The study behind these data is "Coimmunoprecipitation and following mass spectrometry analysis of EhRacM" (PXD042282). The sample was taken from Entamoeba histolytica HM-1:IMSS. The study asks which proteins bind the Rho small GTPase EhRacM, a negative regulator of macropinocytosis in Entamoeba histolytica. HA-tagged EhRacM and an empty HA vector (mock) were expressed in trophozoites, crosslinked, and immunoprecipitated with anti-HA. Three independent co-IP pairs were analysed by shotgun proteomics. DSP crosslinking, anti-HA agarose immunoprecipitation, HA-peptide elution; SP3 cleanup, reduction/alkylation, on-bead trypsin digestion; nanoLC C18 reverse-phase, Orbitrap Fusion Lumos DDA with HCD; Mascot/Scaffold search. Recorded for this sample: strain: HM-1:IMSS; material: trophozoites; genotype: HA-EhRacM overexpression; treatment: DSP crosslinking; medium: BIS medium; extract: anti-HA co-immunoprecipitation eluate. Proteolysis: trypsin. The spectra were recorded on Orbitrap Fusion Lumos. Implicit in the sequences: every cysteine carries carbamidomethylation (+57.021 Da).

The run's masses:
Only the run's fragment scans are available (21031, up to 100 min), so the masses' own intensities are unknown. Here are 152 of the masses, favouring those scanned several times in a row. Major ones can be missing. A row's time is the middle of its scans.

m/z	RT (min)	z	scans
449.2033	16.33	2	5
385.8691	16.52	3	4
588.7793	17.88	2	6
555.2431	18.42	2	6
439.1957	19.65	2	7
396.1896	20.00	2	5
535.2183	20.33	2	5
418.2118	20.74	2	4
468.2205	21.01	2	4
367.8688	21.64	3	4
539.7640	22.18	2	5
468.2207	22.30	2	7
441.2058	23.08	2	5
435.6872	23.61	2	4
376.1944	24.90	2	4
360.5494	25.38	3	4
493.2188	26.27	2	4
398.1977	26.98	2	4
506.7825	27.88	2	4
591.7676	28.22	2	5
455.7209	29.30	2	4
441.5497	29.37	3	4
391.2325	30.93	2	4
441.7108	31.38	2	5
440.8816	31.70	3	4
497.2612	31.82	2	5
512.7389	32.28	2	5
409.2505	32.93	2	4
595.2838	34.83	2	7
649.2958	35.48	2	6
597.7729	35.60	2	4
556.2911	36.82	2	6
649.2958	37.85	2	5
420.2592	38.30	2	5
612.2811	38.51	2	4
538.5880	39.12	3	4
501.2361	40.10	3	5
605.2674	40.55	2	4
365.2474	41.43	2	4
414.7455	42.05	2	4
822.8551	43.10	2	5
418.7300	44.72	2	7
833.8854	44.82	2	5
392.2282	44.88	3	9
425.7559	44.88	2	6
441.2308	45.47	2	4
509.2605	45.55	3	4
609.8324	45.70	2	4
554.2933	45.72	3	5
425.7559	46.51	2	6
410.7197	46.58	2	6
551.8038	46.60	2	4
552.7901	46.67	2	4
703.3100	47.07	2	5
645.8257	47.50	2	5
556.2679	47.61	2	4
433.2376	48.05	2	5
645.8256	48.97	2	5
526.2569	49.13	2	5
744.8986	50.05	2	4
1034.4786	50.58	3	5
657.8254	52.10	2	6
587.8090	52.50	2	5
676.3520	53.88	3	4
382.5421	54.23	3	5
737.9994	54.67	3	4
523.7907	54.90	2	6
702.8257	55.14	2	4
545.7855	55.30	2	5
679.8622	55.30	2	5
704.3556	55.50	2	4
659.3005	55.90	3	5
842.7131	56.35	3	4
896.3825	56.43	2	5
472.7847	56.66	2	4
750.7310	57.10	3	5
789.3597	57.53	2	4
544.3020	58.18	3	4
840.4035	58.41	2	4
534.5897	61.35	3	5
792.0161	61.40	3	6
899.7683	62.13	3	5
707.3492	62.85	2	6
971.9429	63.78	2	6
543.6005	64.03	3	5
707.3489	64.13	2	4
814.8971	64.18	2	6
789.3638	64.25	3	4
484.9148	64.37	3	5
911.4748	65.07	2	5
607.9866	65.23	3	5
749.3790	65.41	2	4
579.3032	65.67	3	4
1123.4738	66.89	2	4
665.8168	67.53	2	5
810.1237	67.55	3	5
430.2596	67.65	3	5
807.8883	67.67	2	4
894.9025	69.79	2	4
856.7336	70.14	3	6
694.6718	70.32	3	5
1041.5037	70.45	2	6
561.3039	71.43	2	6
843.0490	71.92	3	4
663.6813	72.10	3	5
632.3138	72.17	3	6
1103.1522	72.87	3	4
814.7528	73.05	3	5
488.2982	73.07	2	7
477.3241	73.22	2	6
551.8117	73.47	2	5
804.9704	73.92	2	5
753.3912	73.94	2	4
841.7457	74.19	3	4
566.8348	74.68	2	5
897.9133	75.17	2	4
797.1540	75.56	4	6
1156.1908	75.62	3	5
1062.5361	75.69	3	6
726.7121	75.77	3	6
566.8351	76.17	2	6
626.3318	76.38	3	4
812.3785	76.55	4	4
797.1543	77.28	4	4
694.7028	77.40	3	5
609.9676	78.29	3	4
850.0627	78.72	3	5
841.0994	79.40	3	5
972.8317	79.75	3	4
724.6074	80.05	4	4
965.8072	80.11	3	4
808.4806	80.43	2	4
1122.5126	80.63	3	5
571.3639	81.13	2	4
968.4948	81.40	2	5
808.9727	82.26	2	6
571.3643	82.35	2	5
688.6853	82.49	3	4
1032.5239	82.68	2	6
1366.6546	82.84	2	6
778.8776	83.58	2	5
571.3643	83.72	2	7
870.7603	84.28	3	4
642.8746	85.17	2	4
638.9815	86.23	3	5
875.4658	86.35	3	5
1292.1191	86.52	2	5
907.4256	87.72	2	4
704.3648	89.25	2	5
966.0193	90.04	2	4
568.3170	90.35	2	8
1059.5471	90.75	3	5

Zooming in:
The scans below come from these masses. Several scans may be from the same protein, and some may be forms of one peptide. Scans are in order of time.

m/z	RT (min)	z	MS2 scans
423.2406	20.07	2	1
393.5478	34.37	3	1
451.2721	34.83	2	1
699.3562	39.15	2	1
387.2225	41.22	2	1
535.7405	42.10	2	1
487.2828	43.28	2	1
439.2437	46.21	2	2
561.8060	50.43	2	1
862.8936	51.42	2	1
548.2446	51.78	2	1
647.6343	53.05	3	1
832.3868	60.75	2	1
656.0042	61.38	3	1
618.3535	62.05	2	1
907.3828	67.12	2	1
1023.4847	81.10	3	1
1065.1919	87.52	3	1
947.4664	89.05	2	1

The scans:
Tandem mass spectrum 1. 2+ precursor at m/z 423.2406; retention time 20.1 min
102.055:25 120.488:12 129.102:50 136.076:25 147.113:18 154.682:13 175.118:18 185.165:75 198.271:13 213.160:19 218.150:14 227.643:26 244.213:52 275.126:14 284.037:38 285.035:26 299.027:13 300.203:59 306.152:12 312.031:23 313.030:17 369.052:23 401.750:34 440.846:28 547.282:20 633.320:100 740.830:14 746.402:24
Candidate: VLSQAEAK
Estimated confidence: favoured, 75%
Other candidates: none found
Peak annotations: 102.055 is E immonium, 129.102 is y1-H2O, 147.113 is y1, 185.165 is a2, 213.160 is b2, 218.150 is y2, 633.320 is y6, 746.402 is y7

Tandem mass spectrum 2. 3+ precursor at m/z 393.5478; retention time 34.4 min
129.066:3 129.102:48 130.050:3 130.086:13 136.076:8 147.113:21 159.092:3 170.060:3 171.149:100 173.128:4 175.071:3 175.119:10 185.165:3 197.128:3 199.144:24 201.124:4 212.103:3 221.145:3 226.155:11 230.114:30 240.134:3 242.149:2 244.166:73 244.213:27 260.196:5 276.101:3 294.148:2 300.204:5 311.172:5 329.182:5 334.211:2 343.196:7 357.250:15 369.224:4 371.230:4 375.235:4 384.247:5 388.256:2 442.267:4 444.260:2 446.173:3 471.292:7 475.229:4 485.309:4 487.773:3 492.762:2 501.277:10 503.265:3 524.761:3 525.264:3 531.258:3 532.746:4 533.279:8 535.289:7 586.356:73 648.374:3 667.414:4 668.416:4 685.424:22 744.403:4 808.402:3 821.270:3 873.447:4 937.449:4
Candidate: IKECIM[Oxidation]QLK
Estimated confidence: probable, 90%
Other candidates: none found
Peak annotations: 129.102 is y1-H2O, 130.086 is y1-NH3, 147.113 is y1, 260.196 is y2, 371.230 is b3, 388.256 is y3, 471.292 is y4-CH4SO, 501.277 is y8-CH4SO++, 503.265 is a4, 524.761 is y8-NH3++, 525.264 is y8-NH3++ isotope, 531.258 is b4, 533.279 is y8++, 535.289 is y4, 648.374 is y5, 744.403 is y6-CH4SO, 808.402 is y6, 873.447 is y7-CH4SO, 937.449 is y7
Apparently also in the isolation window: VVTQLPK [z=2] - 199.144 is b2, 244.166 is y2, 357.250 is y3, 485.309 is y4, 586.356 is y5, 685.424 is y6

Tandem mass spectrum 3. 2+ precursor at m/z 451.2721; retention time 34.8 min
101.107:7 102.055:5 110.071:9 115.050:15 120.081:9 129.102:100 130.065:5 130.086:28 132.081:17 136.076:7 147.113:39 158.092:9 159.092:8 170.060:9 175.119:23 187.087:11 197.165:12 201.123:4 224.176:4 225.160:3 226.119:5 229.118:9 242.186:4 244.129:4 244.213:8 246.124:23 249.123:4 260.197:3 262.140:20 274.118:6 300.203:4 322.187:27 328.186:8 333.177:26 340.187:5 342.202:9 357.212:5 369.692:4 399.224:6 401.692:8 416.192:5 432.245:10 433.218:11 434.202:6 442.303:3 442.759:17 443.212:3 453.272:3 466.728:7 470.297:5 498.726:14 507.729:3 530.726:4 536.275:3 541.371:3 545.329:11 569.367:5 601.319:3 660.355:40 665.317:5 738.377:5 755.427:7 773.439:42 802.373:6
Candidate: KLDLVADK
Estimated confidence: secure, 99%
Other candidates: none found
Peak annotations: 101.107 is a1, 129.102 is y1-H2O, 130.086 is y1-NH3, 147.113 is y1, 224.176 is b2-H2O, 225.160 is b2-NH3, 242.186 is b2, 244.129 is y2-H2O, 262.140 is y2, 328.186 is int. DLV, 333.177 is y3, 340.187 is b3-NH3, 342.202 is int. LDL, 357.212 is b3, 399.224 is int. DLVA, 432.245 is y4, 442.303 is a4, 442.759 is p-NH3++, 453.272 is b4-NH3, 470.297 is b4, 541.371 is a5, 545.329 is y5, 569.367 is b5, 660.355 is y6, 755.427 is b7, 773.439 is y7

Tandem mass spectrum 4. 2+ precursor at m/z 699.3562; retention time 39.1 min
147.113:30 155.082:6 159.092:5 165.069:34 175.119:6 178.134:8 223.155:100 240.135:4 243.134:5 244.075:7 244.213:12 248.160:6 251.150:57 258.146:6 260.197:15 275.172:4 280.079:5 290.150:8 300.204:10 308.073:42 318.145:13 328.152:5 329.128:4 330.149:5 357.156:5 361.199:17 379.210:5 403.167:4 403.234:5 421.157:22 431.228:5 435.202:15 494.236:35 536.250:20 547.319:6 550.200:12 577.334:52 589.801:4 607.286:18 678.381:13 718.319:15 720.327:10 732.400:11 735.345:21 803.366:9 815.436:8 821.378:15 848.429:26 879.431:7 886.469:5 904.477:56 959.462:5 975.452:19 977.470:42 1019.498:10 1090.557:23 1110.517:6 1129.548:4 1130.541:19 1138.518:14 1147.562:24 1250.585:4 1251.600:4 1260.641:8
Candidate: HIQDPETPGYIK
Estimated confidence: secure, 99%
Other candidates: none found
Peak annotations: 147.113 is y1, 155.082 is int. PG, 223.155 is a2, 251.150 is b2, 260.197 is y2, 318.145 is int. PGY, 328.152 is int. PET, 361.199 is b3-H2O, 379.210 is b3, 431.228 is int. PGYI, 494.236 is b4, 577.334 is y5, 678.381 is y6, 720.327 is b6, 803.366 is b7-H2O, 821.378 is b7, 886.469 is y8-H2O, 904.477 is y8, 975.452 is b9, 1019.498 is y9, 1110.517 is a10, 1129.548 is y10-H2O, 1130.541 is y10-NH3, 1138.518 is b10, 1147.562 is y10, 1251.600 is b11, 1260.641 is y11
Apparently also in the isolation window: M[Oxidation]CIEIQATCQK [z=2] - 275.172 is y2, 308.073 is b2, 421.157 is b3, 435.202 is y3, 536.250 is y4, 550.200 is b4, 607.286 is y5, 735.345 is y6, 848.429 is y7, 977.470 is y8, 1090.557 is y9, 1250.585 is y10

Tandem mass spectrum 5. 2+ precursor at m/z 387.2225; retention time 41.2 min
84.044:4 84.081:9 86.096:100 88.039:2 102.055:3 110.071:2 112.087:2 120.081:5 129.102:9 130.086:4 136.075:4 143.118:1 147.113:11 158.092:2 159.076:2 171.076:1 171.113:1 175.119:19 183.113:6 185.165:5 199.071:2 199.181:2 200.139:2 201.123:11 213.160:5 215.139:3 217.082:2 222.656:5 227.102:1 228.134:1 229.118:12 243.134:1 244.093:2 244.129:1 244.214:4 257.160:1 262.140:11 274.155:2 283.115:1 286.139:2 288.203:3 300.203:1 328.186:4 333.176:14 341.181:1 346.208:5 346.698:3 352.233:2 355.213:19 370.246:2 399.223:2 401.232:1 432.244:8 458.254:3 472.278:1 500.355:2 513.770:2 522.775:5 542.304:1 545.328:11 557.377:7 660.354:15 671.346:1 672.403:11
Compared with scan 3, the neutral mass is about 128.10 Da lighter. Recurring here: scan 3's y1, y2, y3, y4, y5 and y6. Shifted by that mass: scan 3's b3 to 229.118 (b2 here).
Candidate: LDLVADK
Estimated confidence: probable, 95%
Other candidates: none found
Peak annotations: 84.081 is K-NH3 immonium, 86.096 is L/I immonium, 88.039 is D immonium, 129.102 is y1-H2O, 130.086 is y1-NH3, 143.118 is int. VA-CO, 147.113 is y1, 171.113 is int. VA, 185.165 is int. LV-CO, 201.123 is a2, 213.160 is int. LV, 229.118 is b2, 244.129 is y2-H2O, 262.140 is y2, 286.139 is int. VAD, 328.186 is int. DLV, 333.176 is y3, 399.223 is int. DLVA, 432.244 is y4, 545.328 is y5, 660.354 is y6

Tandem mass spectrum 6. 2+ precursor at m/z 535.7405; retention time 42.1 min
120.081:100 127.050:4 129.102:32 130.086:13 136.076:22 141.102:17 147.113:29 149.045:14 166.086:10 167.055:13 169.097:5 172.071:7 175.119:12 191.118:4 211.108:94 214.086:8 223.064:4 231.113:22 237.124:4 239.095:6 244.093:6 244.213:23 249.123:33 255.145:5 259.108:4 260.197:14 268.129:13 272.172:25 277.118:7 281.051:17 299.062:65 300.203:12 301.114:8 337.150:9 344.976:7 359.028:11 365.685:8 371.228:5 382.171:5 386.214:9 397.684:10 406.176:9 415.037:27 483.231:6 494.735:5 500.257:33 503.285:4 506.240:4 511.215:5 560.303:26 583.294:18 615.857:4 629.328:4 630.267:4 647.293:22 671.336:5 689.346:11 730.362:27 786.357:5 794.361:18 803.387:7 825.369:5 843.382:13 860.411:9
Candidate: EFFM[Oxidation]NNPR
Estimated confidence: secure, 99%
Other candidates: none found
Peak annotations: 120.081 is F immonium, 175.119 is y1, 249.123 is a2, 255.145 is y2-NH3, 259.108 is b2-H2O, 272.172 is y2, 277.118 is b2, 365.685 is y6-CH4SO++, 386.214 is y3, 397.684 is y6++, 406.176 is b3-H2O, 483.231 is y4-NH3, 500.257 is y4, 583.294 is y5-CH4SO, 630.267 is y5-NH3, 647.293 is y5, 730.362 is y6-CH4SO, 794.361 is y6

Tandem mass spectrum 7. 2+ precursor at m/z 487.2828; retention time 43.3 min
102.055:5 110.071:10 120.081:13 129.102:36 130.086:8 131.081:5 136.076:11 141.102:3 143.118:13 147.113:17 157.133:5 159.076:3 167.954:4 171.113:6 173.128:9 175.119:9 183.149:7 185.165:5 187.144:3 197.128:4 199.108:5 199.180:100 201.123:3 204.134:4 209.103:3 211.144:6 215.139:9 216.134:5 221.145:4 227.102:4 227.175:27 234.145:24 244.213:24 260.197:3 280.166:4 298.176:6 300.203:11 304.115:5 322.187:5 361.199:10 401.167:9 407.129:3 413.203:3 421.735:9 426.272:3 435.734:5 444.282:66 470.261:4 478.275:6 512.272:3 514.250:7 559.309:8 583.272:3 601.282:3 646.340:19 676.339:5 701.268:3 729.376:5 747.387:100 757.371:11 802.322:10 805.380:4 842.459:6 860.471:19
Candidate: LLTSDPISK
Estimated confidence: secure, 99%
Other candidates: none found
Peak annotations: 129.102 is y1-H2O, 130.086 is y1-NH3, 147.113 is y1, 173.128 is int. IS-CO, 183.149 is int. PI-CO, 187.144 is int. LT-CO, 197.128 is int. LT-H2O, 199.180 is a2, 201.123 is int. IS, 211.144 is int. PI, 215.139 is int. LT, 216.134 is y2-H2O, 227.175 is b2, 234.145 is y2, 280.166 is int. PIS-H2O, 298.176 is int. PIS, 304.115 is int. TSD, 401.167 is int. TSDP, 413.203 is int. SDPI, 421.735 is y8-H2O++, 426.272 is y4-H2O, 444.282 is y4, 478.275 is p-H2O++, 512.272 is b5-H2O, 559.309 is y5, 646.340 is y6, 729.376 is y7-H2O, 747.387 is y7, 842.459 is y8-H2O, 860.471 is y8

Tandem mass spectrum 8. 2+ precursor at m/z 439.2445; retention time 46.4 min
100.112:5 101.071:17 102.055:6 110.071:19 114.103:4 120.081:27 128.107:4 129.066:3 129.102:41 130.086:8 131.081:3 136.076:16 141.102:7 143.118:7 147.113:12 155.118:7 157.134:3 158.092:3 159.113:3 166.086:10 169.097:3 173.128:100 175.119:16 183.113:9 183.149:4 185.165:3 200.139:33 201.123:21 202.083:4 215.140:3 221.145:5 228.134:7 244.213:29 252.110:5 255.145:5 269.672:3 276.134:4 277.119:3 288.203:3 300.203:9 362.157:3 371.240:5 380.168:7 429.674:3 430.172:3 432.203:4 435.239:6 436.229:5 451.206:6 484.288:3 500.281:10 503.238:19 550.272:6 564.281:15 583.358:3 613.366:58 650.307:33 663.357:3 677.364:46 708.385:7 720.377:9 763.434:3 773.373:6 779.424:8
Candidate: TVLEM[Oxidation]LR
Estimated confidence: secure, 99%
Other candidates: none found
Peak annotations: 102.055 is E immonium, 158.092 is y1-NH3, 173.128 is a2, 175.119 is y1, 183.113 is b2-H2O, 201.123 is b2, 288.203 is y2, 371.240 is y3-CH4SO, 435.239 is y3, 500.281 is y4-CH4SO, 564.281 is y4, 613.366 is y5-CH4SO, 677.364 is y5

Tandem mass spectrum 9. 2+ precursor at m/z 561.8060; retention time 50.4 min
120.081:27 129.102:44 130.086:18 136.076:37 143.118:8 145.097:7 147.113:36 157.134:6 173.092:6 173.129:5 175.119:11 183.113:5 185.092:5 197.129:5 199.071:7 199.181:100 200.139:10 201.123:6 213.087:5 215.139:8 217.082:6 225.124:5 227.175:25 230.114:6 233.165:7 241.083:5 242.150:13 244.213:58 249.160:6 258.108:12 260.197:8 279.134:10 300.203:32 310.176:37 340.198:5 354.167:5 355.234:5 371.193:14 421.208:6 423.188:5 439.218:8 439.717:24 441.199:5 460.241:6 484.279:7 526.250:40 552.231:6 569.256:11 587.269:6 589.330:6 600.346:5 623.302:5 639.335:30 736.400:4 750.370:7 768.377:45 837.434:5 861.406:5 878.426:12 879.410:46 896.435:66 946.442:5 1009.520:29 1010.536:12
Candidate: ILQEISEYK
Estimated confidence: secure, 99%
Other candidates: none found
Peak annotations: 129.102 is y1-H2O, 130.086 is y1-NH3, 136.076 is Y immonium, 147.113 is y1, 173.129 is int. IS-CO, 183.113 is int. IS-H2O, 199.071 is int. SE-H2O, 199.181 is a2, 201.123 is int. IS, 217.082 is int. SE, 227.175 is b2, 230.114 is int. QE-CO, 242.150 is int. LQ, 258.108 is int. QE, 310.176 is y2, 355.234 is b3, 371.193 is int. LQE, 421.208 is y3-H2O, 439.218 is y3, 439.717 is y7-H2O++, 484.279 is b4, 526.250 is y4, 639.335 is y5, 750.370 is y6-H2O, 768.377 is y6, 878.426 is y7-H2O, 879.410 is y7-NH3, 896.435 is y7, 1009.520 is y8

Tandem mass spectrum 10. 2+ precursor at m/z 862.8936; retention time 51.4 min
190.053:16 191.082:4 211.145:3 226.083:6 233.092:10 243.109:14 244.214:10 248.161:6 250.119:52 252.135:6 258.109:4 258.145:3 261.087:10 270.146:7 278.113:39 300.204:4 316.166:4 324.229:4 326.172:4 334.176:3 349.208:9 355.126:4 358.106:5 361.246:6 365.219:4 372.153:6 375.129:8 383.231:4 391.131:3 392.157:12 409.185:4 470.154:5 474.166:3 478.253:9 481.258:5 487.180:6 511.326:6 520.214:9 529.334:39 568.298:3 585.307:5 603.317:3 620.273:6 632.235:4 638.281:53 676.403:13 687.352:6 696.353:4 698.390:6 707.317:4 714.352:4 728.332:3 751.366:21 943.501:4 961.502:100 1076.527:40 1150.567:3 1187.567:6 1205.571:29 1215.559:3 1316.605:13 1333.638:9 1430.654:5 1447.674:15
Candidate: NYNQEDPLICETTK
Estimated confidence: secure, 99%
Other candidates: none found
Peak annotations: 211.145 is int. PL, 243.109 is int. NQ, 248.161 is y2, 250.119 is a2, 258.109 is int. QE, 261.087 is b2-NH3, 278.113 is b2, 324.229 is int. PLI, 326.172 is int. DPL, 349.208 is y3, 372.153 is int. NQE, 375.129 is b3-NH3, 391.131 is int. CET, 392.157 is b3, 478.253 is y4, 481.258 is y8++, 487.180 is int. NQED, 520.214 is b4, 620.273 is y5-H2O, 632.235 is b5-NH3, 638.281 is y5, 714.352 is int. PLICET, 751.366 is y6, 961.502 is y8, 1076.527 is y9, 1187.567 is y10-H2O, 1205.571 is y10, 1316.605 is y11-NH3, 1333.638 is y11, 1430.654 is y12-NH3, 1447.674 is y12

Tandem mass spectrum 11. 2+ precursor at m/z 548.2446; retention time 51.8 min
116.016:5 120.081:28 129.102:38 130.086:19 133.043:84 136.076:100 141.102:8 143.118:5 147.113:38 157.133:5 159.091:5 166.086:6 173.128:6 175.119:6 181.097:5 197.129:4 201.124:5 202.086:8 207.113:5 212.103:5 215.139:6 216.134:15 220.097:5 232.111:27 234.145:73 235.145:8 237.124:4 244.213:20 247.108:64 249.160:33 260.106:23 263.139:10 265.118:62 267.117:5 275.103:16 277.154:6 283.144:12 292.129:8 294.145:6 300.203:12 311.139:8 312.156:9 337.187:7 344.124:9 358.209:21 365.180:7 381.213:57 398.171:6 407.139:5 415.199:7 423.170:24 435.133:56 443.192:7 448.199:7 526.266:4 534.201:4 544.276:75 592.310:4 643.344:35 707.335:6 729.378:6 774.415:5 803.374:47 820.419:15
Candidate: EYCVYFSK
Estimated confidence: secure, 99%
Other candidates: none found
Peak annotations: 120.081 is F immonium, 129.102 is y1-H2O, 130.086 is y1-NH3, 133.043 is C(cam) immonium, 136.076 is Y immonium, 147.113 is y1, 216.134 is y2-H2O, 232.111 is int. CV-CO, 234.145 is y2, 235.145 is int. VY-CO, 260.106 is int. CV, 263.139 is int. VY, 265.118 is a2, 275.103 is b2-H2O, 283.144 is int. YF-CO, 311.139 is int. YF, 381.213 is y3, 398.171 is int. YFS, 423.170 is int. YCV, 435.133 is b3-H2O, 526.266 is y4-H2O, 534.201 is b4-H2O, 544.276 is y4, 643.344 is y5, 803.374 is y6
Apparently also in the isolation window: YIIDYAPNK [z=2] - 277.154 is b2, 358.209 is y3, 592.310 is y5, 707.335 is y6, 820.419 is y7

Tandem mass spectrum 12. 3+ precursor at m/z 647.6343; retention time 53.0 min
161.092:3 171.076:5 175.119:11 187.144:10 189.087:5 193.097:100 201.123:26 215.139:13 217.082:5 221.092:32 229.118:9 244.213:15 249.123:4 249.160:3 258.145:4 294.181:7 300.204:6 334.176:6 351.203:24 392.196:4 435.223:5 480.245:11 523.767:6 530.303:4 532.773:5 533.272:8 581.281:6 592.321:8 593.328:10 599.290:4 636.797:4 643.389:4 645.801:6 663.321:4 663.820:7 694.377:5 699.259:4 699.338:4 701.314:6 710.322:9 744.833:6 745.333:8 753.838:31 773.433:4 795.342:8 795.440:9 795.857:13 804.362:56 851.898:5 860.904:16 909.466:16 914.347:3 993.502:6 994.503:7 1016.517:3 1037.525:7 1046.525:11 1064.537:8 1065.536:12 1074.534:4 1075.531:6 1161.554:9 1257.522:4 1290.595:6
Candidate: GYITSEEDHNTTLEGFK
Estimated confidence: secure, 99%
Other candidates: none found
Peak annotations: 161.092 is int. TS-CO, 171.076 is int. TS-H2O, 187.144 is int. IT-CO, 189.087 is int. TS, 193.097 is a2, 215.139 is int. IT, 217.082 is int. SE, 221.092 is b2, 294.181 is y2, 334.176 is b3, 351.203 is y3, 435.223 is b4, 480.245 is y4, 523.767 is y9++, 581.281 is y10++, 593.328 is y5, 636.797 is y11-H2O++, 645.801 is y11++, 694.377 is y6, 701.314 is y12-H2O++, 710.322 is y12++, 744.833 is y13-H2O++, 745.333 is y13-H2O++ isotope, 753.838 is y13++, 804.362 is y14++, 851.898 is y15-H2O++, 860.904 is y15++, 909.466 is y8, 1046.525 is y9, 1161.554 is y10, 1290.595 is y11

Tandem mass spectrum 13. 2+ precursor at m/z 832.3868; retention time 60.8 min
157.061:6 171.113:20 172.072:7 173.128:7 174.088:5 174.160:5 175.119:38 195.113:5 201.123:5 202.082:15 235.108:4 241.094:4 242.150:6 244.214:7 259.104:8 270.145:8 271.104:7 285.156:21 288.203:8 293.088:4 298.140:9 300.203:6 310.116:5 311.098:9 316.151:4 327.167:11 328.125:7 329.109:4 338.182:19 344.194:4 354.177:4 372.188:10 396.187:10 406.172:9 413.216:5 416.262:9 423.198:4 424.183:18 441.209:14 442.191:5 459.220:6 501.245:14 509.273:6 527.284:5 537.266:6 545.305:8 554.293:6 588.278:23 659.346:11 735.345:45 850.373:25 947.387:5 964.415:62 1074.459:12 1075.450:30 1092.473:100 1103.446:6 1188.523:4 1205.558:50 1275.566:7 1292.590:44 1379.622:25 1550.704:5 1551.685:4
Candidate: LGNSSIQNDFSYYR
Estimated confidence: secure, 99%
Other candidates: none found
Peak annotations: 171.113 is b2, 172.072 is int. GN, 173.128 is int. SI-CO, 174.088 is int. NS-CO, 175.119 is y1, 201.123 is int. SI, 202.082 is int. NS, 235.108 is int. FS, 241.094 is int. GNS-H2O, 242.150 is int. IQ, 259.104 is int. GNS, 285.156 is b3, 338.182 is y2, 344.194 is a4, 354.177 is b4-H2O, 372.188 is b4, 441.209 is b5-H2O, 442.191 is b5-NH3, 459.220 is b5, 501.245 is y3, 554.293 is b6-H2O, 588.278 is y4, 735.345 is y5, 850.373 is y6, 947.387 is y7-NH3, 964.415 is y7, 1074.459 is y8-H2O, 1075.450 is y8-NH3, 1092.473 is y8, 1188.523 is y9-NH3, 1205.558 is y9, 1275.566 is y10-NH3, 1292.590 is y10, 1379.622 is y11

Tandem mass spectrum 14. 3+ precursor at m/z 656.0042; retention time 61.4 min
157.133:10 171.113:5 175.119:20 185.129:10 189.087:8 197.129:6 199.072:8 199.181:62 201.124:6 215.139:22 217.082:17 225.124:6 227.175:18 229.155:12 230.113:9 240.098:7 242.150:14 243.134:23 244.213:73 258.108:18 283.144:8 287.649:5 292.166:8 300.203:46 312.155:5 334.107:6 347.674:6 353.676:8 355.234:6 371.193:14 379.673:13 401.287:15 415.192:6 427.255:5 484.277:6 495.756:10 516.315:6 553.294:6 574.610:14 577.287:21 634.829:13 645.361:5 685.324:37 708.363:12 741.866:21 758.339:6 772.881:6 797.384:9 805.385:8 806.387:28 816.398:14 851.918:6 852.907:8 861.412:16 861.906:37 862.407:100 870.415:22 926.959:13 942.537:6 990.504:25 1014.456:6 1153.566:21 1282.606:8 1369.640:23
Compared with scan 9, this peptide measures about 843.39 Da heavier. The peaks in common include that scan's b2, b3 and b4. Shifted by that mass: that scan's y1 to 990.504 (y8 here), y2 to 1153.566 (y9 here), y3 to 1282.606 (y10 here), y4 to 1369.640 (y11 here).
Candidate: ILQEISEYKGCEDLIR
Estimated confidence: secure, 99%
Other candidates: none found
Peak annotations: 175.119 is y1, 189.087 is int. SE-CO, 199.072 is int. SE-H2O, 199.181 is a2, 201.124 is int. IS, 215.139 is int. EI-CO, 217.082 is int. SE, 225.124 is int. EI-H2O, 227.175 is b2, 230.113 is int. QE-CO, 240.098 is int. QE-H2O, 242.150 is int. LQ, 243.134 is int. EI, 258.108 is int. QE, 292.166 is int. YK, 355.234 is b3, 371.193 is int. LQE, 401.287 is y3, 484.277 is b4, 495.756 is y8++, 516.315 is y4, 577.287 is y9++, 645.361 is y5, 685.324 is y11++, 741.866 is y12++, 797.384 is y13-H2O++, 805.385 is y6, 806.387 is y13++, 861.412 is y14-H2O++, 861.906 is y14-NH3++, 862.407 is y7, 870.415 is y14++, 926.959 is y15++, 990.504 is y8, 1153.566 is y9, 1282.606 is y10, 1369.640 is y11

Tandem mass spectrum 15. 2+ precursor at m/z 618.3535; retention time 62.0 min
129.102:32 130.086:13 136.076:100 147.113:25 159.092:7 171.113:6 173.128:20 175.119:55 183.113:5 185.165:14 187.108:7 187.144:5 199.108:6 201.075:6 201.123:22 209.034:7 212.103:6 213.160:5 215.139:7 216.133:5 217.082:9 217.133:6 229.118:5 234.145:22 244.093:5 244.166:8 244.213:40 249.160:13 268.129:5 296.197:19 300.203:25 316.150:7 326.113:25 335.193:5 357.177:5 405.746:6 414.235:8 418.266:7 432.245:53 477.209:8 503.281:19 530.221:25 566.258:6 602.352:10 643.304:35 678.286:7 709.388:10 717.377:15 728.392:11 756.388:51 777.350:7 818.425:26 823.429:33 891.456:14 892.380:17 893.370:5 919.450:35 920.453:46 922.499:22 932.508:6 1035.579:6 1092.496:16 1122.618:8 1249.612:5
Candidate: LSLVNYQALSK
Estimated confidence: secure, 99%
Other candidates: none found
Peak annotations: 129.102 is y1-H2O, 130.086 is y1-NH3, 136.076 is Y immonium, 147.113 is y1, 173.128 is a2, 183.113 is b2-H2O, 201.123 is b2, 216.133 is y2-H2O, 234.145 is y2, 296.197 is b3-H2O, 414.235 is int. SLVN, 418.266 is y4, 477.209 is int. NYQA, 709.388 is y6, 823.429 is y7, 922.499 is y8, 1035.579 is y9, 1122.618 is y10
Apparently also in the isolation window: EREDLIYITDVAPTSK [z=3] - 335.193 is y3, 432.245 is y4, 503.281 is y5, 530.221 is b4, 602.352 is y6, 643.304 is b5, 717.377 is y7, 756.388 is b6, 818.425 is y8, 919.450 is b7

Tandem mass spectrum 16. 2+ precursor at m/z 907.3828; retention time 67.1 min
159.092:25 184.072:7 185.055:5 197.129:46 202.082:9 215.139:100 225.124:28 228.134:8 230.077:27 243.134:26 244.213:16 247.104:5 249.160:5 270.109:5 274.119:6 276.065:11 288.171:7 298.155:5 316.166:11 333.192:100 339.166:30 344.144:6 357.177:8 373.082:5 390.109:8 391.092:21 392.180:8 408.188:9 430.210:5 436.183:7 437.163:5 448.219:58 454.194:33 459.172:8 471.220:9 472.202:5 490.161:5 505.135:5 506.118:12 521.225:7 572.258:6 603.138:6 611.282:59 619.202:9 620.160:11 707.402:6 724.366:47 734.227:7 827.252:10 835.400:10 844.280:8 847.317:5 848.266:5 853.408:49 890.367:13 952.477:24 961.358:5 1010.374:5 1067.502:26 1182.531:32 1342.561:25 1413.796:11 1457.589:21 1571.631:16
Candidate: ELNDCDDVELYDWK
Estimated confidence: secure, 99%
Other candidates: none found
Peak annotations: 159.092 is W immonium, 202.082 is int. ND-CO, 215.139 is a2, 225.124 is b2-H2O, 228.134 is int. LN, 230.077 is int. ND, 243.134 is b2, 276.065 is int. DC, 316.166 is y2-NH3, 333.192 is y2, 339.166 is b3-H2O, 344.144 is int. DVE, 357.177 is b3, 390.109 is int. NDC, 391.092 is int. DCD, 392.180 is int. LYD, 430.210 is y3-H2O, 448.219 is y3, 454.194 is b4-H2O, 459.172 is int. DDVE, 472.202 is b4, 490.161 is int. CDDV, 505.135 is int. NDCD, 506.118 is int. DCDD, 521.225 is int. ELYD, 611.282 is y4, 724.366 is y5, 835.400 is y6-H2O, 844.280 is b7-H2O, 853.408 is y6, 952.477 is y7, 961.358 is b8, 1067.502 is y8, 1182.531 is y9, 1342.561 is y10, 1457.589 is y11, 1571.631 is y12

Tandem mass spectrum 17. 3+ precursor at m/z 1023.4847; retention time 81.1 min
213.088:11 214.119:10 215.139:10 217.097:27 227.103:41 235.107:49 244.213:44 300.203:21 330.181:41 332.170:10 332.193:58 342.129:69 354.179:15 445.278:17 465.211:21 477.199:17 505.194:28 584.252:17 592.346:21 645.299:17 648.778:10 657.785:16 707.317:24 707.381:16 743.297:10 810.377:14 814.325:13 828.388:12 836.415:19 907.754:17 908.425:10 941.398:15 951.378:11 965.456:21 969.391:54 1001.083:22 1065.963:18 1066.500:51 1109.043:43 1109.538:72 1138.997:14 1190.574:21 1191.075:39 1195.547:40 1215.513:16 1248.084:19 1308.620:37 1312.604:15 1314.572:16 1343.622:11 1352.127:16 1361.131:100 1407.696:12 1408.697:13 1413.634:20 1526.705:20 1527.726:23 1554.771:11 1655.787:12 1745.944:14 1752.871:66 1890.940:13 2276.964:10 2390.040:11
Candidate: FSIPEDYPETHPTFVLETEEDFIGQK
Estimated confidence: secure, 99%
Other candidates: none found
Peak annotations: 217.097 is b2-H2O, 227.103 is int. PE, 235.107 is b2, 330.181 is b3-H2O, 332.193 is y3, 342.129 is int. PED, 445.278 is y4, 465.211 is int. PETH, 505.194 is int. PEDY, 592.346 is y5, 707.317 is b12++, 836.415 is y7, 907.754 is y23+++, 965.456 is y8, 1066.500 is y9, 1109.043 is y19++, 1109.538 is y19++ isotope, 1190.574 is y20++, 1191.075 is y20++ isotope, 1195.547 is y10, 1248.084 is y21++, 1308.620 is y11, 1312.604 is b22++, 1352.127 is y23-H2O++, 1361.131 is y23++, 1407.696 is y12, 1408.697 is y12 isotope, 1413.634 is b12, 1554.771 is y13, 1752.871 is y15

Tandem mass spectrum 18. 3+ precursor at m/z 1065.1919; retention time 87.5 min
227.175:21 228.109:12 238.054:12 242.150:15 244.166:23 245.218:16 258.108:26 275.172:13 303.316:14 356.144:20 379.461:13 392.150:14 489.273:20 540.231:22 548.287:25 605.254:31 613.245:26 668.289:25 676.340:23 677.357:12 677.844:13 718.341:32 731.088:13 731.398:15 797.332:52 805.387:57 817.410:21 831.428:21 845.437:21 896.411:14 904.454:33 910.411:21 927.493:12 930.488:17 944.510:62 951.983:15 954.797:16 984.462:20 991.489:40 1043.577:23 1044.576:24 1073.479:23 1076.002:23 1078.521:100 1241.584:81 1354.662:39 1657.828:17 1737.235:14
Candidate: IIIDFENVVPSPEEQELYSSVEQCLQK
Estimated confidence: secure, 99%
Other candidates: none found
Peak annotations: 227.175 is b2, 242.150 is int. LQ, 258.108 is int. EQ, 275.172 is y2, 356.144 is int. PEE, 489.273 is int. IIDF, 540.231 is int. PSPEE, 548.287 is y4, 613.245 is int. PEEQE, 668.289 is int. PSPEEQ, 676.340 is y5, 677.844 is y11++, 731.398 is b6, 805.387 is y6, 845.437 is b7, 904.454 is y7, 944.510 is b8, 991.489 is y8, 1043.577 is b9, 1044.576 is b9 isotope, 1076.002 is y18++, 1078.521 is y9, 1241.584 is y10, 1354.662 is y11

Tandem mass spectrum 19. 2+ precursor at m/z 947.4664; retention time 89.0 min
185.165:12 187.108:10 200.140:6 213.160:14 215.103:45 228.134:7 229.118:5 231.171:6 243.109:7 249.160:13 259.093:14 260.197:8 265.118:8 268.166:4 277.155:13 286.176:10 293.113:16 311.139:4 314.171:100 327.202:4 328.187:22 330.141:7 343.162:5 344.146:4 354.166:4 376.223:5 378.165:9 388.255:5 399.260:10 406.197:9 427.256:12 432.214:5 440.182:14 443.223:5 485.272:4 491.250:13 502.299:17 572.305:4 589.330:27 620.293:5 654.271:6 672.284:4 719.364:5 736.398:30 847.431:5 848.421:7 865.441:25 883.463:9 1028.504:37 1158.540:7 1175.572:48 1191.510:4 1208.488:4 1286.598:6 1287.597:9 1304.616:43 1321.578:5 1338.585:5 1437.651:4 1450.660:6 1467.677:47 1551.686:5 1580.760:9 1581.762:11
Candidate: VDVLYEFYEFSNQLK
Estimated confidence: secure, 99%
Other candidates: none found
Peak annotations: 185.165 is int. VL-CO, 187.108 is a2, 213.160 is int. VL, 215.103 is b2, 243.109 is int. NQ, 249.160 is int. LY-CO, 260.197 is y2, 265.118 is int. YE-CO, 277.155 is int. LY, 286.176 is a3, 293.113 is int. YE, 311.139 is int. FY, 314.171 is b3, 328.187 is int. DVL, 330.141 is int. SNQ, 376.223 is int. VLY, 388.255 is y3, 399.260 is a4, 406.197 is int. LYE, 427.256 is b4, 440.182 is int. YEF, 443.223 is int. SNQL, 485.272 is y4-NH3, 491.250 is int. DVLY, 502.299 is y4, 572.305 is b5-H2O, 589.330 is y5, 719.364 is b6, 736.398 is y6, 847.431 is y7-H2O, 848.421 is b7-H2O, 865.441 is y7, 1028.504 is y8, 1158.540 is b9, 1175.572 is y9, 1286.598 is y10-H2O, 1287.597 is b10-H2O, 1304.616 is y10, 1450.660 is y11-NH3, 1467.677 is y11, 1580.760 is y12, 1581.762 is y12 isotope

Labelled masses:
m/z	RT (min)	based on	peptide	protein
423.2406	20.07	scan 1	VLSQAEAK (uncertain)	CYRIA/CYRIB Rac1 binding domain-containing protein (C4M0W8), if the peptide is right
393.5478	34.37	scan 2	IKECIM[Oxidation]QLK	CYRIA/CYRIB Rac1 binding domain-containing protein (C4M0W8)
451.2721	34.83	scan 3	KLDLVADK	Eukaryotic translation elongation factor 1 gamma, putative (C4M7Y2)
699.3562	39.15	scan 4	HIQDPETPGYIK	CYRIA/CYRIB Rac1 binding domain-containing protein (C4M0W8)
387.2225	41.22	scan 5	LDLVADK	Eukaryotic translation elongation factor 1 gamma, putative (C4M7Y2)
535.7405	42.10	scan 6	EFFM[Oxidation]NNPR	RWD domain-containing protein (C4M5N0)
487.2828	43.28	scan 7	LLTSDPISK	RNA polymerase subunit Rpb5, putative (C4LW54)
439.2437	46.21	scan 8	TVLEM[Oxidation]LR	RNA polymerase subunit Rpb5, putative (C4LW54)
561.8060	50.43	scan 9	ILQEISEYK	CYRIA/CYRIB Rac1 binding domain-containing protein (C4M0W8)
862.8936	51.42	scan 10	NYNQEDPLICETTK	CYRIA/CYRIB Rac1 binding domain-containing protein (C4M0W8)
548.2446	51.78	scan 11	EYCVYFSK	Eukaryotic translation elongation factor 1 gamma, putative (C4M7Y2)
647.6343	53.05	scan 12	GYITSEEDHNTTLEGFK	RNA polymerase subunit Rpb5, putative (C4LW54)
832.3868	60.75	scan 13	LGNSSIQNDFSYYR	CYRIA/CYRIB Rac1 binding domain-containing protein (C4M0W8)
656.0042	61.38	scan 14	ILQEISEYKGCEDLIR	CYRIA/CYRIB Rac1 binding domain-containing protein (C4M0W8)
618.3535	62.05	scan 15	LSLVNYQALSK	CYRIA/CYRIB Rac1 binding domain-containing protein (C4M0W8)
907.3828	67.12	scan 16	ELNDCDDVELYDWK	Eukaryotic translation elongation factor 1 gamma, putative (C4M7Y2)
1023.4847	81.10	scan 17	FSIPEDYPETHPTFVLETEEDFIGQK	RWD domain-containing protein (C4M5N0)
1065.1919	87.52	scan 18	IIIDFENVVPSPEEQELYSSVEQCLQK	CYRIA/CYRIB Rac1 binding domain-containing protein (C4M0W8)
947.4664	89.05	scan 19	VDVLYEFYEFSNQLK	CYRIA/CYRIB Rac1 binding domain-containing protein (C4M0W8)

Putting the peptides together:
- Scans 2, 4, 9, 10, 13, 14, 15, 18 and 19: 9 peptides of CYRIA/CYRIB Rac1 binding domain-containing protein (EHI_015300, C4M0W8). These scans cover residues 17-43, 47-62, 84-98, 115-125, 142-155, 270-292 and 304-315 of its 319 residues. Scan 1 may belong here too.
- Scans 3, 5, 11 and 16: 4 peptides of Eukaryotic translation elongation factor 1 gamma, putative (EHI_119540, C4M7Y2). These scans cover residues 43-50 and 110-131 of its 156 residues.
- Scans 6 and 17: 2 peptides of RWD domain-containing protein (EHI_122720, C4M5N0). These scans cover residues 48-73 and 178-185 of its 222 residues.
- Scans 7, 8 and 12: 3 peptides of RNA polymerase subunit Rpb5, putative (EHI_142090, C4LW54). These scans cover residues 13-19, 22-38 and 167-175 of its 204 residues.